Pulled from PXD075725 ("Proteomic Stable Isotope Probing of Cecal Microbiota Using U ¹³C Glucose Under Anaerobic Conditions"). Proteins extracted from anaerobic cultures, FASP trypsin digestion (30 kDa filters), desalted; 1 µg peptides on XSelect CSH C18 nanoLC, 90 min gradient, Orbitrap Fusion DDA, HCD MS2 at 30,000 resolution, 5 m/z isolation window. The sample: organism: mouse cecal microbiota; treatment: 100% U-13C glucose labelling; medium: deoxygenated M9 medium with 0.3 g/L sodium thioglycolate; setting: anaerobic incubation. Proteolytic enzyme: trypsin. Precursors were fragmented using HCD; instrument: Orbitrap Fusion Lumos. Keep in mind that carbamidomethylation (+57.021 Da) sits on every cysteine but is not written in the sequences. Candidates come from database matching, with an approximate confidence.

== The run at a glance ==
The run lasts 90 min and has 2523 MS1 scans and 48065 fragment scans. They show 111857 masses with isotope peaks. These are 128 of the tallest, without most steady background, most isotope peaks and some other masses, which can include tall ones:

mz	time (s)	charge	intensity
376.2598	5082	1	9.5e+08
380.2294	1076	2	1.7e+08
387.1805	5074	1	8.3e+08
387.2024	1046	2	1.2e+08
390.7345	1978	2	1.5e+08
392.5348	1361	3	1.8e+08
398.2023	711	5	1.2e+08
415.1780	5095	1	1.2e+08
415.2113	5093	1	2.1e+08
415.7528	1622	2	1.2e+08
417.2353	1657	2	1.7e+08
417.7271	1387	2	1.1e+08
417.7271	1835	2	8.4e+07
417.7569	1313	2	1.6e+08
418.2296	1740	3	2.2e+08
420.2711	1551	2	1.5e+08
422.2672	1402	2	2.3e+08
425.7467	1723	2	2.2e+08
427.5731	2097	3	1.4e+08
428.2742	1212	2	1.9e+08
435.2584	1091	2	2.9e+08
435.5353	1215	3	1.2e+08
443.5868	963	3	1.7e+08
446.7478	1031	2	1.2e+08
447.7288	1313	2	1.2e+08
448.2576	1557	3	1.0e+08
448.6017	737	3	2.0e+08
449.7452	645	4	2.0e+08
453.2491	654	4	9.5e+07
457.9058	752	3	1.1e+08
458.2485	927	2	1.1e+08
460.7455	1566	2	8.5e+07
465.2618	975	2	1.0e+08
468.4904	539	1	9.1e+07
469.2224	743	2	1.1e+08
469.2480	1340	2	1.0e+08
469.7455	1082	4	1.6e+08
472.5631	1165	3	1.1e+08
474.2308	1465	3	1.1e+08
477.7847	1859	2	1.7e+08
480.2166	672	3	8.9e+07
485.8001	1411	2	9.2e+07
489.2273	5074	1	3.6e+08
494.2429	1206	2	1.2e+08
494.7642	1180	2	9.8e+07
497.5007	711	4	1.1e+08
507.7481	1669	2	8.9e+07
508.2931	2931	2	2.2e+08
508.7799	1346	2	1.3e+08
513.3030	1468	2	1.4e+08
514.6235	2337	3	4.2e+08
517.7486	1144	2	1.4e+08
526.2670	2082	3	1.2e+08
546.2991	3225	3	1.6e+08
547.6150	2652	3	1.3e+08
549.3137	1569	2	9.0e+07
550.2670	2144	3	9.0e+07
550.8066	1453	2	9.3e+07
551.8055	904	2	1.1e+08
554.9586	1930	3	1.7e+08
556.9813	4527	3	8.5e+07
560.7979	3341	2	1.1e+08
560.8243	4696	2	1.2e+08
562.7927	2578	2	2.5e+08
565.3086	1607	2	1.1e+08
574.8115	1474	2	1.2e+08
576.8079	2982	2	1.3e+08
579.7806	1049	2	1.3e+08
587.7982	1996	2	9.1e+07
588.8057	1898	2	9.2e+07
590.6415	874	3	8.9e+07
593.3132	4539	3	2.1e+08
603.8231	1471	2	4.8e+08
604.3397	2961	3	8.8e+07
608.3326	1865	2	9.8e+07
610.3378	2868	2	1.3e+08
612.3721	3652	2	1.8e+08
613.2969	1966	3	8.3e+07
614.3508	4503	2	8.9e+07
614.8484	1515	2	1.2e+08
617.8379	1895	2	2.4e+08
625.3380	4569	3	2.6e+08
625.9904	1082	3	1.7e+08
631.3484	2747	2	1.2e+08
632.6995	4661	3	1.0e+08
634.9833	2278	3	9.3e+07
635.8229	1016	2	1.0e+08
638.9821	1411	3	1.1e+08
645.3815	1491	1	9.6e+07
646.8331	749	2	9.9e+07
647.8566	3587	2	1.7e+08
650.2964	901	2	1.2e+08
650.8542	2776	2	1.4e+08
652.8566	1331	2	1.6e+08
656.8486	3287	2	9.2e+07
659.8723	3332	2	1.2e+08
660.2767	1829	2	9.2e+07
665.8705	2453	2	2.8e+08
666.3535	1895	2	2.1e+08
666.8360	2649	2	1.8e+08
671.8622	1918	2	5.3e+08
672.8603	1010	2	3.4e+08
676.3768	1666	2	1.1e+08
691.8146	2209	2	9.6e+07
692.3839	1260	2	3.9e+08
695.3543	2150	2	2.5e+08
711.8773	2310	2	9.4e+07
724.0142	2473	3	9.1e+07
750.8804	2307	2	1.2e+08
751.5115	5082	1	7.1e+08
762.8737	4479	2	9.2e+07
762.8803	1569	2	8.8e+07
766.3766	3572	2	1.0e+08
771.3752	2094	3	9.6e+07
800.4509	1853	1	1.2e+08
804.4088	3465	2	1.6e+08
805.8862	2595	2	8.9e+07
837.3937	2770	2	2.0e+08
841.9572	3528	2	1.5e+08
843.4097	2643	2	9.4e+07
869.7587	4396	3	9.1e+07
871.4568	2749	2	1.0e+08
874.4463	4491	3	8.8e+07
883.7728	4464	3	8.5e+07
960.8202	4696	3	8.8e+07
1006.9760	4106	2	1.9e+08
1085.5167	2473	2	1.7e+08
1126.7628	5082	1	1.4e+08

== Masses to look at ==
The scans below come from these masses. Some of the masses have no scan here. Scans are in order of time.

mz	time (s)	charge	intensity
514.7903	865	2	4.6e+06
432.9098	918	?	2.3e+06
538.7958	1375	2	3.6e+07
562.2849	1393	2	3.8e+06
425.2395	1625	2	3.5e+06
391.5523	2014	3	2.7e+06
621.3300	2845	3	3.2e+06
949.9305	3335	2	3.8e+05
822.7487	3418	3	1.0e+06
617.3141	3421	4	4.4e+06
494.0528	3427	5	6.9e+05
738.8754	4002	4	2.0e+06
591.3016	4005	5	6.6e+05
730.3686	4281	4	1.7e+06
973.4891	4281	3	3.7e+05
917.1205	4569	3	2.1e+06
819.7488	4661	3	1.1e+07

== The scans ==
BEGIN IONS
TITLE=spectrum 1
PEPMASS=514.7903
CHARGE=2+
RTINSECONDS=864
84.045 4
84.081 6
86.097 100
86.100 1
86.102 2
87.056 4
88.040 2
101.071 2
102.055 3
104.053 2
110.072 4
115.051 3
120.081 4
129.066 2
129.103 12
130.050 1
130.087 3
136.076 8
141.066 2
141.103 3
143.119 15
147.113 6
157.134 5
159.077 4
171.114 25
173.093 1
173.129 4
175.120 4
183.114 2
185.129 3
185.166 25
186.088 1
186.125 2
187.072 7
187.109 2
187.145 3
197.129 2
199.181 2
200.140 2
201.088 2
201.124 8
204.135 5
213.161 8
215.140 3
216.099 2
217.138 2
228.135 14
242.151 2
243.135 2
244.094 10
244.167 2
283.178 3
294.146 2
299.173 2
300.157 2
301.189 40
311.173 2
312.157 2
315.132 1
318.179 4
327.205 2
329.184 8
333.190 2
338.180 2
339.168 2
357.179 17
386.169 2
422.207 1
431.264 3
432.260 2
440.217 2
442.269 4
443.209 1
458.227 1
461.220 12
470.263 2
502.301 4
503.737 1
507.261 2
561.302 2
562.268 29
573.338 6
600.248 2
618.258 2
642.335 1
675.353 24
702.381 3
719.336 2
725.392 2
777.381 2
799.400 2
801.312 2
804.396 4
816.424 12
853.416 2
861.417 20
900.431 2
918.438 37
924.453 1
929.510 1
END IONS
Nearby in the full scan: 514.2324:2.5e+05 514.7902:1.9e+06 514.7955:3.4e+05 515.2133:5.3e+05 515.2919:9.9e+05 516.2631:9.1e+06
Labelled peaks: 147.11 -> y1, 204.14 -> y2, 318.18 -> y3, 431.26 -> y4, 502.30 -> y5, 573.34 -> y6, 702.38 -> y7, 816.42 -> y8, 929.51 -> y9, 213.16 -> b2, 327.21 -> b3, 129.10 -> y1-H2O, 130.09 -> y1-NH3, 186.13 -> y2-H2O, 187.11 -> y2-NH3, 799.40 -> y8-NH3, 185.17 -> a2, 299.17 -> int(AIN), 315.13 -> int(NEA), 339.17 -> int(LNE-H2O), 357.18 -> int(LNE), 386.17 -> int(NEAA), 84.05 -> imm(E-H2O), 84.08 -> imm(K-NH3), 86.10 -> imm(L/I), 87.06 -> imm(N), 102.06 -> imm(E)
Best match: VLNEAAINGK (near certain, 99%)

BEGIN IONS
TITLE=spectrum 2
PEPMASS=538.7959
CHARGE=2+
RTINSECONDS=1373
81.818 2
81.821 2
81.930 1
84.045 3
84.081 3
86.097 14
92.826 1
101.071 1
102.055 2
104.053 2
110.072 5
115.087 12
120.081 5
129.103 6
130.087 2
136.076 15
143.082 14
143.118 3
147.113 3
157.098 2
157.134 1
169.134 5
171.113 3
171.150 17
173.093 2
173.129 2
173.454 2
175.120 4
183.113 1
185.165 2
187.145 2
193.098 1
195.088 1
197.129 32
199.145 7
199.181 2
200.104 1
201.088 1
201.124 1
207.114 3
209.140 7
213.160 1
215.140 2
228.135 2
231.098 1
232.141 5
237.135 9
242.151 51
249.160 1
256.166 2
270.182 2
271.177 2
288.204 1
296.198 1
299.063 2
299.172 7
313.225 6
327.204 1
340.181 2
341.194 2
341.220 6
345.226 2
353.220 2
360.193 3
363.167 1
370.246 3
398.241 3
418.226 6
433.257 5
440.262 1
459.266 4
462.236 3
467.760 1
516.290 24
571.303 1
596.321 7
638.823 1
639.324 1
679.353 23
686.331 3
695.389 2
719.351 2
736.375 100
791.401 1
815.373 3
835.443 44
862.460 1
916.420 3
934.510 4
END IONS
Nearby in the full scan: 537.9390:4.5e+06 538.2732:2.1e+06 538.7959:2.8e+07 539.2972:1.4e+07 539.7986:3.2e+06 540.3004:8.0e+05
Labelled peaks: 175.12 -> y1, 232.14 -> y2, 345.23 -> y3, 459.27 -> y4, 516.29 -> y5, 679.35 -> y6, 340.18 -> y6^2+, 736.38 -> y7, 835.44 -> y8, 418.23 -> y8^2+, 934.51 -> y9, 467.76 -> y9^2+, 143.08 -> b2, 242.15 -> b3, 341.22 -> b4, 398.24 -> b5, 719.35 -> y7-NH3, 115.09 -> a2, 313.23 -> a4, 370.25 -> a5, 129.10 -> int(VG-CO), 143.12 -> int(AV-CO), 157.10 -> int(VG), 171.11 -> int(AV), 171.15 -> int(VV-CO), 199.15 -> int(VV), 228.14 -> int(NI), 256.17 -> int(VVG), 270.18 -> int(AVV), 327.20 -> int(AVVG), 86.10 -> imm(L/I), 136.08 -> imm(Y)
Best match: AAVVGYGNIGR (near certain, 99%)
Likely co-fragmented peptide: HVPVYVTEDMVGHK [z=3] - 147.11 -> y1, 237.14 -> b2, 341.19 -> y3, 433.26 -> b4, 440.26 -> y4, 571.30 -> y5, 596.32 -> b5, 686.33 -> y6, 695.39 -> b6, 815.37 -> y7, 916.42 -> y8

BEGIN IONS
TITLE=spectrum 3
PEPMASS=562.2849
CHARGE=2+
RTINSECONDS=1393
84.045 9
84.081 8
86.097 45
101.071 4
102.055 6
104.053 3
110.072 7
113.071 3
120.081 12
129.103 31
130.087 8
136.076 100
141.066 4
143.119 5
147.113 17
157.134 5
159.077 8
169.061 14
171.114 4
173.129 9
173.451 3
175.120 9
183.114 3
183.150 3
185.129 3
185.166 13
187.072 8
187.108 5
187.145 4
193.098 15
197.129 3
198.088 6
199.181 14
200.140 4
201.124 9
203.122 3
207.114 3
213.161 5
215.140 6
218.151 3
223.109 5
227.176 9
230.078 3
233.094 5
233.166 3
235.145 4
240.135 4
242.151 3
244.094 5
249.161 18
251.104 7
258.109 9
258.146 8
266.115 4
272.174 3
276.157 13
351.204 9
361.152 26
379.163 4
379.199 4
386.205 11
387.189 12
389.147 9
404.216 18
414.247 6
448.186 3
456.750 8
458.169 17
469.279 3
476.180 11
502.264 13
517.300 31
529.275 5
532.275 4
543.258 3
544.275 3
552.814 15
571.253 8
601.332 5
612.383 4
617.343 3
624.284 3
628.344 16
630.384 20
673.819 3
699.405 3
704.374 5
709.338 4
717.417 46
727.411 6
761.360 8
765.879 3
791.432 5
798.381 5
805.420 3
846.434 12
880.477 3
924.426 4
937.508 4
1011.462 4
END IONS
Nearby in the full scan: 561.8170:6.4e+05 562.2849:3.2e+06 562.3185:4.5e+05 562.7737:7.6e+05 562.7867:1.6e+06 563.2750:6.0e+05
Labelled peaks: 147.11 -> y1, 276.16 -> y2, 404.22 -> y3, 517.30 -> y4, 630.38 -> y5, 717.42 -> y6, 880.48 -> y7, 937.51 -> y8, 187.07 -> b2, 244.09 -> b3, 129.10 -> y1-H2O, 130.09 -> y1-NH3, 258.15 -> y2-H2O, 386.21 -> y3-H2O, 387.19 -> y3-NH3, 699.41 -> y6-H2O, 169.06 -> b2-H2O, 389.15 -> b4-H2O, 476.18 -> b5-H2O, 102.06 -> a1, 159.08 -> a2, 173.13 -> int(SL-CO), 183.11 -> int(SL-H2O), 199.18 -> int(LI-CO), 201.12 -> int(SL), 223.11 -> int(YS-CO), 227.18 -> int(LI), 233.09 -> int(YS-H2O), 242.15 -> int(IQ), 251.10 -> int(YS), 258.11 -> int(QE), 84.05 -> imm(E-H2O), 84.08 -> imm(K-NH3), 86.10 -> imm(L/I), 101.07 -> imm(Q), 136.08 -> imm(Y)
Best match: EGGYSLIQEK (near certain, 99%)

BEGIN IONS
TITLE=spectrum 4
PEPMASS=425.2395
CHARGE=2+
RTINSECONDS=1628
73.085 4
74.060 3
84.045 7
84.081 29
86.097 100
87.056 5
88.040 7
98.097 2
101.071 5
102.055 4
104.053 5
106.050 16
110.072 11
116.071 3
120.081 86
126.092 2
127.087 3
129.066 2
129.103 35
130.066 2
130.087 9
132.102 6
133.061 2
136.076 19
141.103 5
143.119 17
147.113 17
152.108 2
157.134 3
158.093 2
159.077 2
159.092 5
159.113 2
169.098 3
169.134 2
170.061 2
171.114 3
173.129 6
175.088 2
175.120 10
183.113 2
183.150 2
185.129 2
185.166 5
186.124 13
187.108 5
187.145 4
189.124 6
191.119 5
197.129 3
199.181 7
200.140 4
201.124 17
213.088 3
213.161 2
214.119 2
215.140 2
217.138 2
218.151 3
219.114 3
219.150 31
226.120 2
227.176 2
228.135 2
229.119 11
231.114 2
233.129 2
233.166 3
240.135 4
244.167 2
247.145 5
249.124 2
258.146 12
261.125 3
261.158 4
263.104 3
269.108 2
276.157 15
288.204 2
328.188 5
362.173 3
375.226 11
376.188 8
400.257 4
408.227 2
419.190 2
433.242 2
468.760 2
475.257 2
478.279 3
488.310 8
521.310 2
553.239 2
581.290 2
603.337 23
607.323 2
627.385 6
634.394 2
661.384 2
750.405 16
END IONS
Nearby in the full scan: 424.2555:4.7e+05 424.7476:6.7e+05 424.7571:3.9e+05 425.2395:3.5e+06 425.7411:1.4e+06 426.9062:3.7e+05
Labelled peaks: 147.11 -> y1, 276.16 -> y2, 375.23 -> y3, 488.31 -> y4, 603.34 -> y5, 750.41 -> y6, 247.15 -> b2, 362.17 -> b3, 475.26 -> b4, 129.10 -> y1-H2O, 130.09 -> y1-NH3, 258.15 -> y2-H2O, 219.15 -> a2, 185.17 -> int(IV-CO), 201.12 -> int(DI-CO), 213.16 -> int(IV), 229.12 -> int(DI), 263.10 -> int(FD), 328.19 -> int(DIV), 376.19 -> int(FDI), 84.05 -> imm(E-H2O), 84.08 -> imm(K-NH3), 86.10 -> imm(L/I), 88.04 -> imm(D), 102.06 -> imm(E), 120.08 -> imm(F)
Best match: VFDIVEK (toss-up, 50%) / VFDLVEK (toss-up, 50%)

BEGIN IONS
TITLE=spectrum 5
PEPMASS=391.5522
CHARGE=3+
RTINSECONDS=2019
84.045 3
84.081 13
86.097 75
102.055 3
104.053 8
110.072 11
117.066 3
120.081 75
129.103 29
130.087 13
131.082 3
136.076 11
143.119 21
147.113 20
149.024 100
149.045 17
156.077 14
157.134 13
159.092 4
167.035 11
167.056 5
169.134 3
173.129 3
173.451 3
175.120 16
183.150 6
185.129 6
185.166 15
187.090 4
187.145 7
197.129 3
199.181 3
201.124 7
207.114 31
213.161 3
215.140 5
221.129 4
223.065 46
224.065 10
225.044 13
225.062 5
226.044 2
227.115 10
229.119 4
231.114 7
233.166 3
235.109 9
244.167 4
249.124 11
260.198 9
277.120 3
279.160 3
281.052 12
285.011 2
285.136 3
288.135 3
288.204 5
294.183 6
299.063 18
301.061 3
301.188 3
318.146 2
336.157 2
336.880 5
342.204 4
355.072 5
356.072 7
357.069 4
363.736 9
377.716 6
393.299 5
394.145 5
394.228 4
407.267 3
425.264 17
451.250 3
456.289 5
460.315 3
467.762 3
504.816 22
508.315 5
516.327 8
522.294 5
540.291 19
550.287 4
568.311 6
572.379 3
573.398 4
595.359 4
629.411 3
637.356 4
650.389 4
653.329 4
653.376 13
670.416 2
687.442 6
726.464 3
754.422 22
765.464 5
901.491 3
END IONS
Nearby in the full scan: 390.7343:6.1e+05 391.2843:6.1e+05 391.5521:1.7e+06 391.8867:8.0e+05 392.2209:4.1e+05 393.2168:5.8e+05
Labelled peaks: 175.12 -> y1, 288.20 -> y2, 425.26 -> y3, 540.29 -> y4, 653.38 -> y5, 754.42 -> y6, 377.72 -> y6^2+, 901.49 -> y7, 451.25 -> y7^2+, 185.13 -> b2, 157.13 -> a2, 244.17 -> a3, 318.15 -> int(SFT-H2O), 336.16 -> int(SFT), 86.10 -> imm(L/I), 110.07 -> imm(H), 120.08 -> imm(F)
Best match: IASFTIDHLR (near certain, 99%)

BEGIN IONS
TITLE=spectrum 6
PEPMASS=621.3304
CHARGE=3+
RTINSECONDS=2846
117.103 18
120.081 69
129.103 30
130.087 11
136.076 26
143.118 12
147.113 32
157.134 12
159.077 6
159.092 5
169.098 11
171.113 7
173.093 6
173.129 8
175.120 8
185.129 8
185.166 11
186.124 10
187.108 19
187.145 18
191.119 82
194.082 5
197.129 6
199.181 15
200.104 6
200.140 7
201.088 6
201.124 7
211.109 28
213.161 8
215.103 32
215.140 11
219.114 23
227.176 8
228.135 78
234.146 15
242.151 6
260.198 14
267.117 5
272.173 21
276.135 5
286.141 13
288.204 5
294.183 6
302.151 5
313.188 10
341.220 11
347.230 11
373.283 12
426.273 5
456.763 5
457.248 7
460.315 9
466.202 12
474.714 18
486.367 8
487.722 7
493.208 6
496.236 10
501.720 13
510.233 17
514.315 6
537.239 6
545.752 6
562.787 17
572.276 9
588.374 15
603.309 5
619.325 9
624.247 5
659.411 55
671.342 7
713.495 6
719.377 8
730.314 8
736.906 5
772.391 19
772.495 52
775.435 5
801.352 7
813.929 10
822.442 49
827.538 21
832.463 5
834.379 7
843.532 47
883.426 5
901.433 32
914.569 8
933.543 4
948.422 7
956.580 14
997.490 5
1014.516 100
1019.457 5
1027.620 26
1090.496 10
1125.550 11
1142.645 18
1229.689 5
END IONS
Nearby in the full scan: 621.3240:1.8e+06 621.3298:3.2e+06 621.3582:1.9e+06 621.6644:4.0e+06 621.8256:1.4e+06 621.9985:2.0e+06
Labelled peaks: 147.11 -> y1, 234.15 -> y2, 347.23 -> y3, 460.32 -> y4, 588.37 -> y5, 659.41 -> y6, 772.50 -> y7, 843.53 -> y8, 914.57 -> y9, 1229.69 -> y12, 736.91 -> y14^2+, 822.44 -> y16^2+, 219.11 -> b2, 276.14 -> b3, 834.38 -> b8, 948.42 -> b9, 474.71 -> b9^2+, 1019.46 -> b10, 510.23 -> b10^2+, 1090.50 -> b11, 545.75 -> b11^2+, 129.10 -> y1-H2O, 130.09 -> y1-NH3, 813.93 -> y16-NH3^2+, 466.20 -> b9-NH3^2+, 501.72 -> b10-NH3^2+, 537.24 -> b11-NH3^2+, 191.12 -> a2, 157.13 -> int(AL-CO), 173.13 -> int(LS-CO), 185.13 -> int(AL), 199.18 -> int(IL-CO), 200.10 -> int(AQ), 201.12 -> int(LS), 227.18 -> int(IL), 242.15 -> int(QI), 313.19 -> int(LAQ), 426.27 -> int(LAQI), 120.08 -> imm(F)
Best match: AFGNDKSNNAALAQILSK (near certain, 99%)

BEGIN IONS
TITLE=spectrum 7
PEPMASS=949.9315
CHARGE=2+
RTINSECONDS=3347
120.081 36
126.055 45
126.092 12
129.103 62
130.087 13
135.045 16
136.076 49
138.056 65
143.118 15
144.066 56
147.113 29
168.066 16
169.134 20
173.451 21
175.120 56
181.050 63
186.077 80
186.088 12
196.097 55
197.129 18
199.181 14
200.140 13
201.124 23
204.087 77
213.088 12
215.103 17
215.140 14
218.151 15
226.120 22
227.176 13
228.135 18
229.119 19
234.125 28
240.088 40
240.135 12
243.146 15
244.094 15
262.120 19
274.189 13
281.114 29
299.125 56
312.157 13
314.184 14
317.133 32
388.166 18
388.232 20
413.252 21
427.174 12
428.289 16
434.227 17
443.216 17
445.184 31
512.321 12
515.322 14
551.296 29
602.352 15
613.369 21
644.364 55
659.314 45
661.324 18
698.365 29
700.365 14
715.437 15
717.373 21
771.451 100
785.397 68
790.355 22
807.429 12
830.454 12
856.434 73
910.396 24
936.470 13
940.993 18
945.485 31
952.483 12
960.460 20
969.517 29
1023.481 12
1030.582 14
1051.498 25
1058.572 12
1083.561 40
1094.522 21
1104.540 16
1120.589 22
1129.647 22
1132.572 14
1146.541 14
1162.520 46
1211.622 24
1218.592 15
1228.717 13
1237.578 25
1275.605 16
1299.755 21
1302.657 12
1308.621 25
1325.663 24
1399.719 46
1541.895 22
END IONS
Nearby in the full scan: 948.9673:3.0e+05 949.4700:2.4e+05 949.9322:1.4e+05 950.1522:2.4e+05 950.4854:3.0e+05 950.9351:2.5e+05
Labelled peaks: 147.11 -> y1, 434.23 -> y4, 644.36 -> y6, 807.43 -> y7, 936.47 -> y8, 1051.50 -> y9, 1237.58 -> y10, 1308.62 -> y11, 262.12 -> b2, 129.10 -> y1-H2O, 130.09 -> y1-NH3, 234.13 -> a2, 120.08 -> imm(F), 136.08 -> imm(Y)
Best match: NFNNTAWDEYPLTADK (very likely, 85%) / another sequence or form (long shot, 15%)
Likely co-fragmented peptide: VDIDQNQNLASFYNVR [z=2] - 175.12 -> y1, 215.10 -> b2, 274.19 -> y2, 388.23 -> y3, 443.22 -> b4, 551.30 -> y4, 698.37 -> y5, 785.40 -> y6, 856.43 -> y7, 969.52 -> y8, 1083.56 -> y9, 1211.62 -> y10, 1325.66 -> y11

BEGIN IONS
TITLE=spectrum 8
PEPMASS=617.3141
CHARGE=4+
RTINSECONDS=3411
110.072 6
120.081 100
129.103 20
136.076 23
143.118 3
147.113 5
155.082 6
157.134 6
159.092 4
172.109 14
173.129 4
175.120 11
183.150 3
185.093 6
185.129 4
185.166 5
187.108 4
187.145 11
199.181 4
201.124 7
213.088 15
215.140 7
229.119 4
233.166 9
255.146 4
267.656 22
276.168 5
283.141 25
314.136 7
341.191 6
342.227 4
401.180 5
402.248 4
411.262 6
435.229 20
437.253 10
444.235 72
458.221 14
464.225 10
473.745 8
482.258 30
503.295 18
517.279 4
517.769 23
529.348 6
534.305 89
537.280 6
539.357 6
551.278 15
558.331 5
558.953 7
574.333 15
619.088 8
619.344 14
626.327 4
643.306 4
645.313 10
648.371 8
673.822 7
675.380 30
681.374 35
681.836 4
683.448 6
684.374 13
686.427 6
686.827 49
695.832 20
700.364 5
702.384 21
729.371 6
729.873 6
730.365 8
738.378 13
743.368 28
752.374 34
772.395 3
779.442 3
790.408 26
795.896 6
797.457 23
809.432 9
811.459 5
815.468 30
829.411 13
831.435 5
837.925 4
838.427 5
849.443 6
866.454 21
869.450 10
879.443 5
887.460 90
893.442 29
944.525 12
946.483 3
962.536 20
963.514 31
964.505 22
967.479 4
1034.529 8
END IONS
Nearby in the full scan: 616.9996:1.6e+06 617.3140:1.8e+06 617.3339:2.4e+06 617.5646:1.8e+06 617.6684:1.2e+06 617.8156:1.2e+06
Labelled peaks: 175.12 -> y1, 437.25 -> y3, 534.31 -> y4, 267.66 -> y4^2+, 681.37 -> y5, 341.19 -> y5^2+, 809.43 -> y6, 866.45 -> y7, 963.51 -> y8, 482.26 -> y8^2+, 401.18 -> b3, 643.31 -> b5, 551.28 -> b9^2+, 645.31 -> b11^2+, 695.83 -> b12^2+, 464.23 -> b12^3+, 752.37 -> b13^2+, 829.41 -> b15^2+, 517.28 -> y4-NH3, 946.48 -> b8-H2O, 473.75 -> b8-H2O^2+, 686.83 -> b12-H2O^2+, 743.37 -> b13-H2O^2+, 155.08 -> int(PG), 157.13 -> int(LA-CO), 185.13 -> int(LA), 187.15 -> int(TL-CO), 201.12 -> int(DL-CO), 215.14 -> int(TL), 229.12 -> int(DL), 283.14 -> int(PGQ), 110.07 -> imm(H), 120.08 -> imm(F), 136.08 -> imm(Y)
Best match: REDLEHLAHMGTLPGQFPYVR (near certain, 99%)

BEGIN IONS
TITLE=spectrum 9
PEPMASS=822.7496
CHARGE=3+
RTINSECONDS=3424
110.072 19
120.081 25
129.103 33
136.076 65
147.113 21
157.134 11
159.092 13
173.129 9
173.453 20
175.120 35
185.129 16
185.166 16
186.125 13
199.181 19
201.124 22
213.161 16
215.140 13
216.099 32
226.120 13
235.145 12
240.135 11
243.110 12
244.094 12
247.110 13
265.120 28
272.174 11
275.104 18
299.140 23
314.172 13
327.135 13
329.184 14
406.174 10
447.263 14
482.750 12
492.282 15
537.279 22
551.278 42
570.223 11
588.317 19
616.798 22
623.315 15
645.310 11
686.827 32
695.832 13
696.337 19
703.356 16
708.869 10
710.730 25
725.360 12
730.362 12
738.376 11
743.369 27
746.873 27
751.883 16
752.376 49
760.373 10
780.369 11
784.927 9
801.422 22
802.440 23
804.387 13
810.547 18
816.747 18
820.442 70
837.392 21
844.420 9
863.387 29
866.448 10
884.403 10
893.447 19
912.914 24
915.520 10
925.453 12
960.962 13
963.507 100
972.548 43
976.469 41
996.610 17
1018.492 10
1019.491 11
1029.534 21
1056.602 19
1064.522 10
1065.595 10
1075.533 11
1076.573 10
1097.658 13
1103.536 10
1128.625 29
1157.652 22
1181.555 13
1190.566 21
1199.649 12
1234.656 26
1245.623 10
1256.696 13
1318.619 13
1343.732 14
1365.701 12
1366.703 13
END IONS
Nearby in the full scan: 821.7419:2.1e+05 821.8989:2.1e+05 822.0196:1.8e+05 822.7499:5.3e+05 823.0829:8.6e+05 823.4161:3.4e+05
The same neutral mass as scan 8, in a different charge state and at about the same time. Shared peaks include scan 8's b9^2+, b11^2+, b12^2+, b13^2+, y1, y7 and y8.
Labelled peaks: 175.12 -> y1, 866.45 -> y7, 963.51 -> y8, 1076.57 -> y9, 1234.66 -> y11, 1365.70 -> y12, 751.88 -> y13^2+, 780.37 -> b6, 893.45 -> b7, 482.75 -> b8^2+, 551.28 -> b9^2+, 616.80 -> b10^2+, 645.31 -> b11^2+, 695.83 -> b12^2+, 752.38 -> b13^2+, 686.83 -> b12-H2O^2+, 743.37 -> b13-H2O^2+, 816.75 -> precursor-H2O^3+, 110.07 -> imm(H), 120.08 -> imm(F), 136.08 -> imm(Y), 696.34 -> b12^2+ isotope, 1366.70 -> y12 isotope
Best match: REDLEHLAHMGTLPGQFPYVR (near certain, 99%)

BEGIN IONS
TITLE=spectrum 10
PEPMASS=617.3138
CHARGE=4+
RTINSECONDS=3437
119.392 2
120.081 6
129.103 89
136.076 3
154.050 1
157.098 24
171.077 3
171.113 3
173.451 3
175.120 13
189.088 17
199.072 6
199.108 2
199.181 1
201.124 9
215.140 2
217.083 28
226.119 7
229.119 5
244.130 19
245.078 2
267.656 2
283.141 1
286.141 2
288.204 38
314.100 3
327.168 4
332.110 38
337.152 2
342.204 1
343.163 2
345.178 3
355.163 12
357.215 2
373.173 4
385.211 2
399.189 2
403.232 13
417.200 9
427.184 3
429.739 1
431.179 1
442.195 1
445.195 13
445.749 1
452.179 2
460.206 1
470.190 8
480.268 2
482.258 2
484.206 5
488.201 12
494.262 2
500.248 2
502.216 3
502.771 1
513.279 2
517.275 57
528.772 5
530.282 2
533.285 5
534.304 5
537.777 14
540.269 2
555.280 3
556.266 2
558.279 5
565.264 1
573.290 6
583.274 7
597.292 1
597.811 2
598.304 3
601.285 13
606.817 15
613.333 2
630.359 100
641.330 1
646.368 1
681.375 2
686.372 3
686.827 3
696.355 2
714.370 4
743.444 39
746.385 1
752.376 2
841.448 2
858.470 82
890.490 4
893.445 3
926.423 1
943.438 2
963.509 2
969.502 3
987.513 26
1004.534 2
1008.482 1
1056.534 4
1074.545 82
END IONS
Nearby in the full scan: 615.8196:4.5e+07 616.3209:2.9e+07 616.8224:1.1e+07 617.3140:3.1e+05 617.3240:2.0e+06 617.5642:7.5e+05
The same neutral mass as scan 9, in a different charge state and at about the same time. The peaks in common include scan 9's b7, b13^2+, y1 and y8.
Labelled peaks: 175.12 -> y1, 534.30 -> y4, 267.66 -> y4^2+, 681.38 -> y5, 963.51 -> y8, 482.26 -> y8^2+, 893.45 -> b7, 752.38 -> b13^2+, 517.28 -> y4-NH3, 530.28 -> y9-NH3^2+, 686.83 -> b12-H2O^2+, 120.08 -> imm(F), 136.08 -> imm(Y)
Best match: REDLEHLAHMGTLPGQFPYVR (very likely, 90%)
Likely co-fragmented peptide: GVSEDILNDLR [z=2] - 157.10 -> b2, 244.13 -> b3, 288.20 -> y2, 373.17 -> b4, 403.23 -> y3, 488.20 -> b5, 601.29 -> b6, 630.36 -> y5, 714.37 -> b7, 743.44 -> y6, 858.47 -> y7, 943.44 -> b9, 987.51 -> y8, 1074.55 -> y9

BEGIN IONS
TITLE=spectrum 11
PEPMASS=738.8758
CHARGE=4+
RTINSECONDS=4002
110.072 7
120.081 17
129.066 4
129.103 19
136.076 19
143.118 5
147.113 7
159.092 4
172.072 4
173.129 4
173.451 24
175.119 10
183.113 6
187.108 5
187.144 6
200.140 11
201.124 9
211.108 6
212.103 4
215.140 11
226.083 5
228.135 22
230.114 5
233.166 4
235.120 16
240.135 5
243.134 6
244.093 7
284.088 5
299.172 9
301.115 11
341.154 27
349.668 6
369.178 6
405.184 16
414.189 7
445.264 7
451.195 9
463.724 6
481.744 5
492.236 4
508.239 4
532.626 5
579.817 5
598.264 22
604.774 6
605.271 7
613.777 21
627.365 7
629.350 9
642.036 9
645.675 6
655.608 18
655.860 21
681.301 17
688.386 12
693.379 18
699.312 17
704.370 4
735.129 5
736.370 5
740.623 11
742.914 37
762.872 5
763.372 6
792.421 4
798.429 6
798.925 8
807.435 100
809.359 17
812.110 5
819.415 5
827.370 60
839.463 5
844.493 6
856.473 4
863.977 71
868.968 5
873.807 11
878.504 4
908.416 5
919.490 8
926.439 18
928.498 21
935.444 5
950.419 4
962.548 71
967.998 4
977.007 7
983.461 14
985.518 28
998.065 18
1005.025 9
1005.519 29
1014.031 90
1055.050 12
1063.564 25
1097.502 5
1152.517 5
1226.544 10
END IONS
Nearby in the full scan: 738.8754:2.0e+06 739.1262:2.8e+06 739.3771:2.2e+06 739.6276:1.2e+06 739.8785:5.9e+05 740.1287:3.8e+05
Labelled peaks: 175.12 -> y1, 445.26 -> y3, 688.39 -> y5, 579.82 -> y9^2+, 629.35 -> y10^2+, 693.38 -> y11^2+, 742.91 -> y12^2+, 807.44 -> y13^2+, 863.98 -> y14^2+, 928.50 -> y15^2+, 985.52 -> y16^2+, 1014.03 -> y17^2+, 1063.56 -> y18^2+, 235.12 -> b2, 451.20 -> b4, 598.26 -> b5, 699.31 -> b6, 827.37 -> b7, 414.19 -> b7^2+, 926.44 -> b8, 463.72 -> b8^2+, 983.46 -> b9, 492.24 -> b9^2+, 1097.50 -> b10, 1226.54 -> b11, 613.78 -> b11^2+, 798.43 -> y13-H2O^2+, 798.93 -> y13-NH3^2+, 919.49 -> y15-H2O^2+, 977.01 -> y16-NH3^2+, 1005.03 -> y17-H2O^2+, 1005.52 -> y17-NH3^2+, 1055.05 -> y18-NH3^2+, 681.30 -> b6-H2O, 341.15 -> b6-H2O^2+, 809.36 -> b7-H2O, 405.18 -> b7-H2O^2+, 604.77 -> b11-H2O^2+, 172.07 -> int(GN), 200.14 -> int(QV-CO), 212.10 -> int(TQ-H2O), 215.14 -> int(EI-CO), 226.08 -> int(NE-H2O), 228.14 -> int(QV), 230.11 -> int(TQ), 243.13 -> int(EI), 244.09 -> int(NE), 301.12 -> int(GNE), 110.07 -> imm(H), 120.08 -> imm(F), 605.27 -> b11-H2O^2+ isotope
Best match: HPSEFTQVGNEIEVQVLEIDKDNRR (near certain, 99%)

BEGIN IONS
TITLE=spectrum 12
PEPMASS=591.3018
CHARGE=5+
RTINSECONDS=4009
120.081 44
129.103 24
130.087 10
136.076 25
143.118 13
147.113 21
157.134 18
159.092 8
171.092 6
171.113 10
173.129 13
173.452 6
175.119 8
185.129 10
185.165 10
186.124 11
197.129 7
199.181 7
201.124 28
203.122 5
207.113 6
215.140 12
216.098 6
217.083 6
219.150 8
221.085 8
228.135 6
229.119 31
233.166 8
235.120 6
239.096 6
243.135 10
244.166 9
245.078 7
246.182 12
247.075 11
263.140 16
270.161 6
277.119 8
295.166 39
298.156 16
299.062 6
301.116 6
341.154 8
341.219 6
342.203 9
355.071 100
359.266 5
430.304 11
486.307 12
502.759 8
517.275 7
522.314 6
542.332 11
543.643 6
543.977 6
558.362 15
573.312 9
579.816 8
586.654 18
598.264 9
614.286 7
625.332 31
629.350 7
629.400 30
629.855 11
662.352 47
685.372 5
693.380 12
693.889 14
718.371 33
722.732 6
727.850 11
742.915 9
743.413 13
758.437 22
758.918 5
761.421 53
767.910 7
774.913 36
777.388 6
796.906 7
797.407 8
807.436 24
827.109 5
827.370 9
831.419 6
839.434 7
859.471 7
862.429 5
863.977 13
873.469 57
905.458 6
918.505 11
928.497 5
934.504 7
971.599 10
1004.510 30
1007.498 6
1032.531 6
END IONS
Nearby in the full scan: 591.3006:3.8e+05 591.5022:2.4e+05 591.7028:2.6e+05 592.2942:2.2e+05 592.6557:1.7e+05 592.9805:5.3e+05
Same neutral mass as scan 11, in a different charge state and at about the same time. Recurring here: that scan's y1, y9^2+, y10^2+, y11^2+, y12^2+, y13^2+, y14^2+ and y15^2+.
Labelled peaks: 175.12 -> y1, 579.82 -> y9^2+, 629.35 -> y10^2+, 693.38 -> y11^2+, 742.92 -> y12^2+, 807.44 -> y13^2+, 863.98 -> y14^2+, 928.50 -> y15^2+, 235.12 -> b2, 598.26 -> b5, 827.37 -> b7, 341.15 -> b6-H2O^2+, 120.08 -> imm(F), 743.41 -> y12^2+ isotope
Best match: HPSEFTQVGNEIEVQVLEIDKDNRR (very likely, 90%)

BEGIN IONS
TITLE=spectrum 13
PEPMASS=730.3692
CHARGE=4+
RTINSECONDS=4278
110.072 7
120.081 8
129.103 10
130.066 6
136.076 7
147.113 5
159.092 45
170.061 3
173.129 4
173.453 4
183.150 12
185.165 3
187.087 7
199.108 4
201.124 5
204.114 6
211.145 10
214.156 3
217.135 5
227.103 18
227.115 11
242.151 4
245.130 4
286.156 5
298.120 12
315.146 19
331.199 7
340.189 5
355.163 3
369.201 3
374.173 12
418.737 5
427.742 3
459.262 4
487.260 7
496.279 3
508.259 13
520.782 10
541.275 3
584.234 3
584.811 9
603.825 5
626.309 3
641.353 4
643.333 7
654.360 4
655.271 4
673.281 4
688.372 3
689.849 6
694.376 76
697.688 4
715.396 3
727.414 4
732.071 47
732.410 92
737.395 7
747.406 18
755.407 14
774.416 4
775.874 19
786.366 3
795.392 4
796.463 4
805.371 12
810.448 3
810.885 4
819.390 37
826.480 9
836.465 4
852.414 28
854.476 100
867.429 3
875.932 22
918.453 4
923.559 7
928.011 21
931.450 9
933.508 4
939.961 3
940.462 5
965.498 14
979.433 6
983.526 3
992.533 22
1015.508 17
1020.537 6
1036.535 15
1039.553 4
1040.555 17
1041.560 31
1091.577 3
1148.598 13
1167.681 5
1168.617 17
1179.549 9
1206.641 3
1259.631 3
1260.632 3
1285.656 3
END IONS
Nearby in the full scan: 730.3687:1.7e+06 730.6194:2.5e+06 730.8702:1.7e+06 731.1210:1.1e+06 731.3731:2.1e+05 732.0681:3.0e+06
Labelled peaks: 227.12 -> y2, 795.39 -> y7, 852.41 -> y8, 965.50 -> y9, 1036.54 -> y10, 1206.64 -> y12, 603.83 -> y12^2+, 689.85 -> y14^2+, 775.87 -> y16^2+, 819.39 -> y17^2+, 875.93 -> y18^2+, 939.96 -> y19^2+, 541.28 -> b5, 654.36 -> b6, 755.41 -> b7, 854.48 -> b8, 427.74 -> b8^2+, 1040.56 -> b9, 520.78 -> b9^2+, 1168.62 -> b10, 584.81 -> b10^2+, 641.35 -> b11^2+, 931.45 -> y19-NH3^2+, 737.40 -> b7-H2O, 369.20 -> b7-H2O^2+, 836.47 -> b8-H2O, 418.74 -> b8-H2O^2+, 727.41 -> a7, 826.48 -> a8, 242.15 -> int(GLA), 110.07 -> imm(H), 120.08 -> imm(F), 159.09 -> imm(W), 940.46 -> y19^2+ isotope
Best match: TARPDLTVWQISGDGDGLAIGGNHFIHA (near certain, 99%)

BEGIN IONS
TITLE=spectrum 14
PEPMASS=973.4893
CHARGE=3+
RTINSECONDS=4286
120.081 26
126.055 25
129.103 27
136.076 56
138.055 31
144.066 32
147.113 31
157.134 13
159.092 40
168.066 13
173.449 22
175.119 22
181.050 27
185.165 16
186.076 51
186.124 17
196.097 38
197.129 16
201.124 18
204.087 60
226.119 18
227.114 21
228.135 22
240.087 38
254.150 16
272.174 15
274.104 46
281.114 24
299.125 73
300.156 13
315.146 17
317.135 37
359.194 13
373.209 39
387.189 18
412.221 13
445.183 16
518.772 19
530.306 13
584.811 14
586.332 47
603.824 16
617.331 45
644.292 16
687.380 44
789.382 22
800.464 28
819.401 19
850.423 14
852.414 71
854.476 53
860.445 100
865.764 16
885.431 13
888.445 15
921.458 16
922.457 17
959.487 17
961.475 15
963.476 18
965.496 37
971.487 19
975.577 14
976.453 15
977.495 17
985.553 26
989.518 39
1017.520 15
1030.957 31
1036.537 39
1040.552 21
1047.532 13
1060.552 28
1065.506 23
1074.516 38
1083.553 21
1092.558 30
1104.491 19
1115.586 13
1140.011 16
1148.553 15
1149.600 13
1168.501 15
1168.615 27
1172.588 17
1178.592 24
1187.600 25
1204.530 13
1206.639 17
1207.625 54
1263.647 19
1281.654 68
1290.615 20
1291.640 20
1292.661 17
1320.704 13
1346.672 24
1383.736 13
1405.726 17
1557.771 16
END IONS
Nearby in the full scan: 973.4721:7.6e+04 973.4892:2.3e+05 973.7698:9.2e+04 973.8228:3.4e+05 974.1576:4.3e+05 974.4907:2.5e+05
Same neutral mass as scan 13, in a different charge state and at about the same time. Recurring here: scan 13's b10, b10^2+, y2, y8, y9, y10, y12 and y12^2+.
Labelled peaks: 227.11 -> y2, 852.41 -> y8, 965.50 -> y9, 1036.54 -> y10, 518.77 -> y10^2+, 1206.64 -> y12, 603.82 -> y12^2+, 854.48 -> b8, 1040.55 -> b9, 1168.62 -> b10, 584.81 -> b10^2+, 885.43 -> b17^2+, 977.50 -> b19^2+, 1346.67 -> b26^2+, 120.08 -> imm(F), 159.09 -> imm(W)
Best match: TARPDLTVWQISGDGDGLAIGGNHFIHA (very likely, 90%)

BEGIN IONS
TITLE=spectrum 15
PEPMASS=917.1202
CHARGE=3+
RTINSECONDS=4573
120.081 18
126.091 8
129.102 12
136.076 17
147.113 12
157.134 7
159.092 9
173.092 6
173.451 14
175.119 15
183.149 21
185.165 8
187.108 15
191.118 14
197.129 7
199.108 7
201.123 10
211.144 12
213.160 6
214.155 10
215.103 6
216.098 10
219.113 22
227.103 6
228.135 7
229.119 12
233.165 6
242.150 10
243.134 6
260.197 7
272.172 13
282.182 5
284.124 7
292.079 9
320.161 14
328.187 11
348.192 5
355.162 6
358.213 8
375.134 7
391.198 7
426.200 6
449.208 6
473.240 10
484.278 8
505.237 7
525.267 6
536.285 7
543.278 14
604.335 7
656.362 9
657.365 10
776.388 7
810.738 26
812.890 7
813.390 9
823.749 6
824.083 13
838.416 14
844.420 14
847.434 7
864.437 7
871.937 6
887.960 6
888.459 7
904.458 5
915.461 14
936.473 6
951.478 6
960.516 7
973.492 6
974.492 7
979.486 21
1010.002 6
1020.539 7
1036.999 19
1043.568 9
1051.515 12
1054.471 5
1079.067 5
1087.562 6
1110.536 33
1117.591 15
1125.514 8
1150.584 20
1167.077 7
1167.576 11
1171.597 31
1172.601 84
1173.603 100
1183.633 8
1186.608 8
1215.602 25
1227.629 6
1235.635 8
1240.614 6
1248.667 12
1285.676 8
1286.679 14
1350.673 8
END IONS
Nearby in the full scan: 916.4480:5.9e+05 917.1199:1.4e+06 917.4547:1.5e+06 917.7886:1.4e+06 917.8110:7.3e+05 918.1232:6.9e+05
Labelled peaks: 175.12 -> y1, 272.17 -> y2, 1043.57 -> y9, 1172.60 -> y10, 871.94 -> y15^2+, 915.46 -> y16^2+, 979.49 -> y18^2+, 1037.00 -> y19^2+, 1110.54 -> y20^2+, 1167.08 -> y21^2+, 1215.60 -> y22^2+, 810.74 -> y22^3+, 844.42 -> y23^3+, 219.11 -> b2, 320.16 -> b3, 191.12 -> a2, 216.10 -> int(GAS), 242.15 -> int(AGL), 358.21 -> int(PIF), 473.24 -> int(PIFD), 120.08 -> imm(F), 159.09 -> imm(W), 1167.58 -> y21^2+ isotope, 1173.60 -> y10 isotope
Best match: FATPIFDGASLDDLNEWTDKAGLPR (toss-up, 50%) / FATPIFDGASLDDLNEWTDKAGIPR (toss-up, 50%)

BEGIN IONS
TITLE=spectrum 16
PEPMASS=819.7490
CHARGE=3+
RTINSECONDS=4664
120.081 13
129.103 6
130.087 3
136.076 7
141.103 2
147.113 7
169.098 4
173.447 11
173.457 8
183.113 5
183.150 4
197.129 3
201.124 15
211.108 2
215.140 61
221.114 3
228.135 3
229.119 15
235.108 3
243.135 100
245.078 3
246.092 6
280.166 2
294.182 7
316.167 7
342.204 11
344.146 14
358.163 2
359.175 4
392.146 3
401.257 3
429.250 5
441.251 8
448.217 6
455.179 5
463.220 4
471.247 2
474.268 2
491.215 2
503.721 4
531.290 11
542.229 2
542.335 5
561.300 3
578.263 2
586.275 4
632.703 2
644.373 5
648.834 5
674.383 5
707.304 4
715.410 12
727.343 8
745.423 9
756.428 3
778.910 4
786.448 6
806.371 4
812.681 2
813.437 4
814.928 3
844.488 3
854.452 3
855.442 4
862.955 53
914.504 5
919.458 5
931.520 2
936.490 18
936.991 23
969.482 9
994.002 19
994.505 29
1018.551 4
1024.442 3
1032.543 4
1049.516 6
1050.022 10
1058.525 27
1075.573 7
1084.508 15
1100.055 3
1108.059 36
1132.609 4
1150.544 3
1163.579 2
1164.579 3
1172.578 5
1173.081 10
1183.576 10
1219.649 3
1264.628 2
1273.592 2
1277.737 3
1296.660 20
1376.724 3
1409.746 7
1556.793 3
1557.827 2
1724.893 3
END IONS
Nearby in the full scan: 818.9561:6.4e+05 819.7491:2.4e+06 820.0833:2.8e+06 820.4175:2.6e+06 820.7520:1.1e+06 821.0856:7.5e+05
Labelled peaks: 147.11 -> y1, 294.18 -> y2, 441.25 -> y3, 727.34 -> y6, 855.44 -> y7, 969.48 -> y8, 1084.51 -> y9, 1183.58 -> y10, 1296.66 -> y11, 648.83 -> y11^2+, 1409.75 -> y12, 778.91 -> y13^2+, 1724.89 -> y15, 862.96 -> y15^2+, 936.49 -> y16^2+, 994.00 -> y17^2+, 1058.53 -> y18^2+, 1108.06 -> y19^2+, 1172.58 -> y20^2+, 243.14 -> b2, 342.20 -> b3, 471.25 -> b4, 586.28 -> b5, 129.10 -> y1-H2O, 130.09 -> y1-NH3, 1049.52 -> y18-H2O^2+, 1163.58 -> y20-H2O^2+, 215.14 -> a2, 141.10 -> int(PA-CO), 169.10 -> int(PA), 201.12 -> int(EV-CO), 211.11 -> int(EV-H2O), 229.12 -> int(EV), 245.08 -> int(ED), 316.17 -> int(FPA), 344.15 -> int(VED), 358.16 -> int(EVE), 392.15 -> int(EDF), 429.25 -> int(PAFI), 491.22 -> int(VEDF), 542.34 -> int(PAFIL), 120.08 -> imm(F), 936.99 -> y16^2+ isotope, 994.51 -> y17^2+ isotope, 1050.02 -> y18-H2O^2+ isotope, 1173.08 -> y20^2+ isotope
Best match: IEVEDFPAFILVDNKGNDFFK (near certain, 99%)

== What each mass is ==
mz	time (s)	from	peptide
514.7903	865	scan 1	VLNEAAINGK
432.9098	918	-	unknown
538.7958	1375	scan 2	AAVVGYGNIGR
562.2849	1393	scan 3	EGGYSLIQEK
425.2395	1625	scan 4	VFDIVEK (I or L uncertain)
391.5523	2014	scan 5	IASFTIDHLR
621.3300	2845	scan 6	AFGNDKSNNAALAQILSK
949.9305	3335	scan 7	NFNNTAWDEYPLTADK
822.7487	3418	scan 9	REDLEHLAHMGTLPGQFPYVR
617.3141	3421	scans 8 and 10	REDLEHLAHMGTLPGQFPYVR
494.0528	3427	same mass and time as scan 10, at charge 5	REDLEHLAHMGTLPGQFPYVR
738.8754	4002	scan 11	HPSEFTQVGNEIEVQVLEIDKDNRR
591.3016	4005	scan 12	HPSEFTQVGNEIEVQVLEIDKDNRR
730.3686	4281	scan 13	TARPDLTVWQISGDGDGLAIGGNHFIHA
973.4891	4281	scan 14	TARPDLTVWQISGDGDGLAIGGNHFIHA
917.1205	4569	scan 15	FATPIFDGASLDDLNEWTDKAGLPR (I or L uncertain)
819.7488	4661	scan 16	IEVEDFPAFILVDNKGNDFFK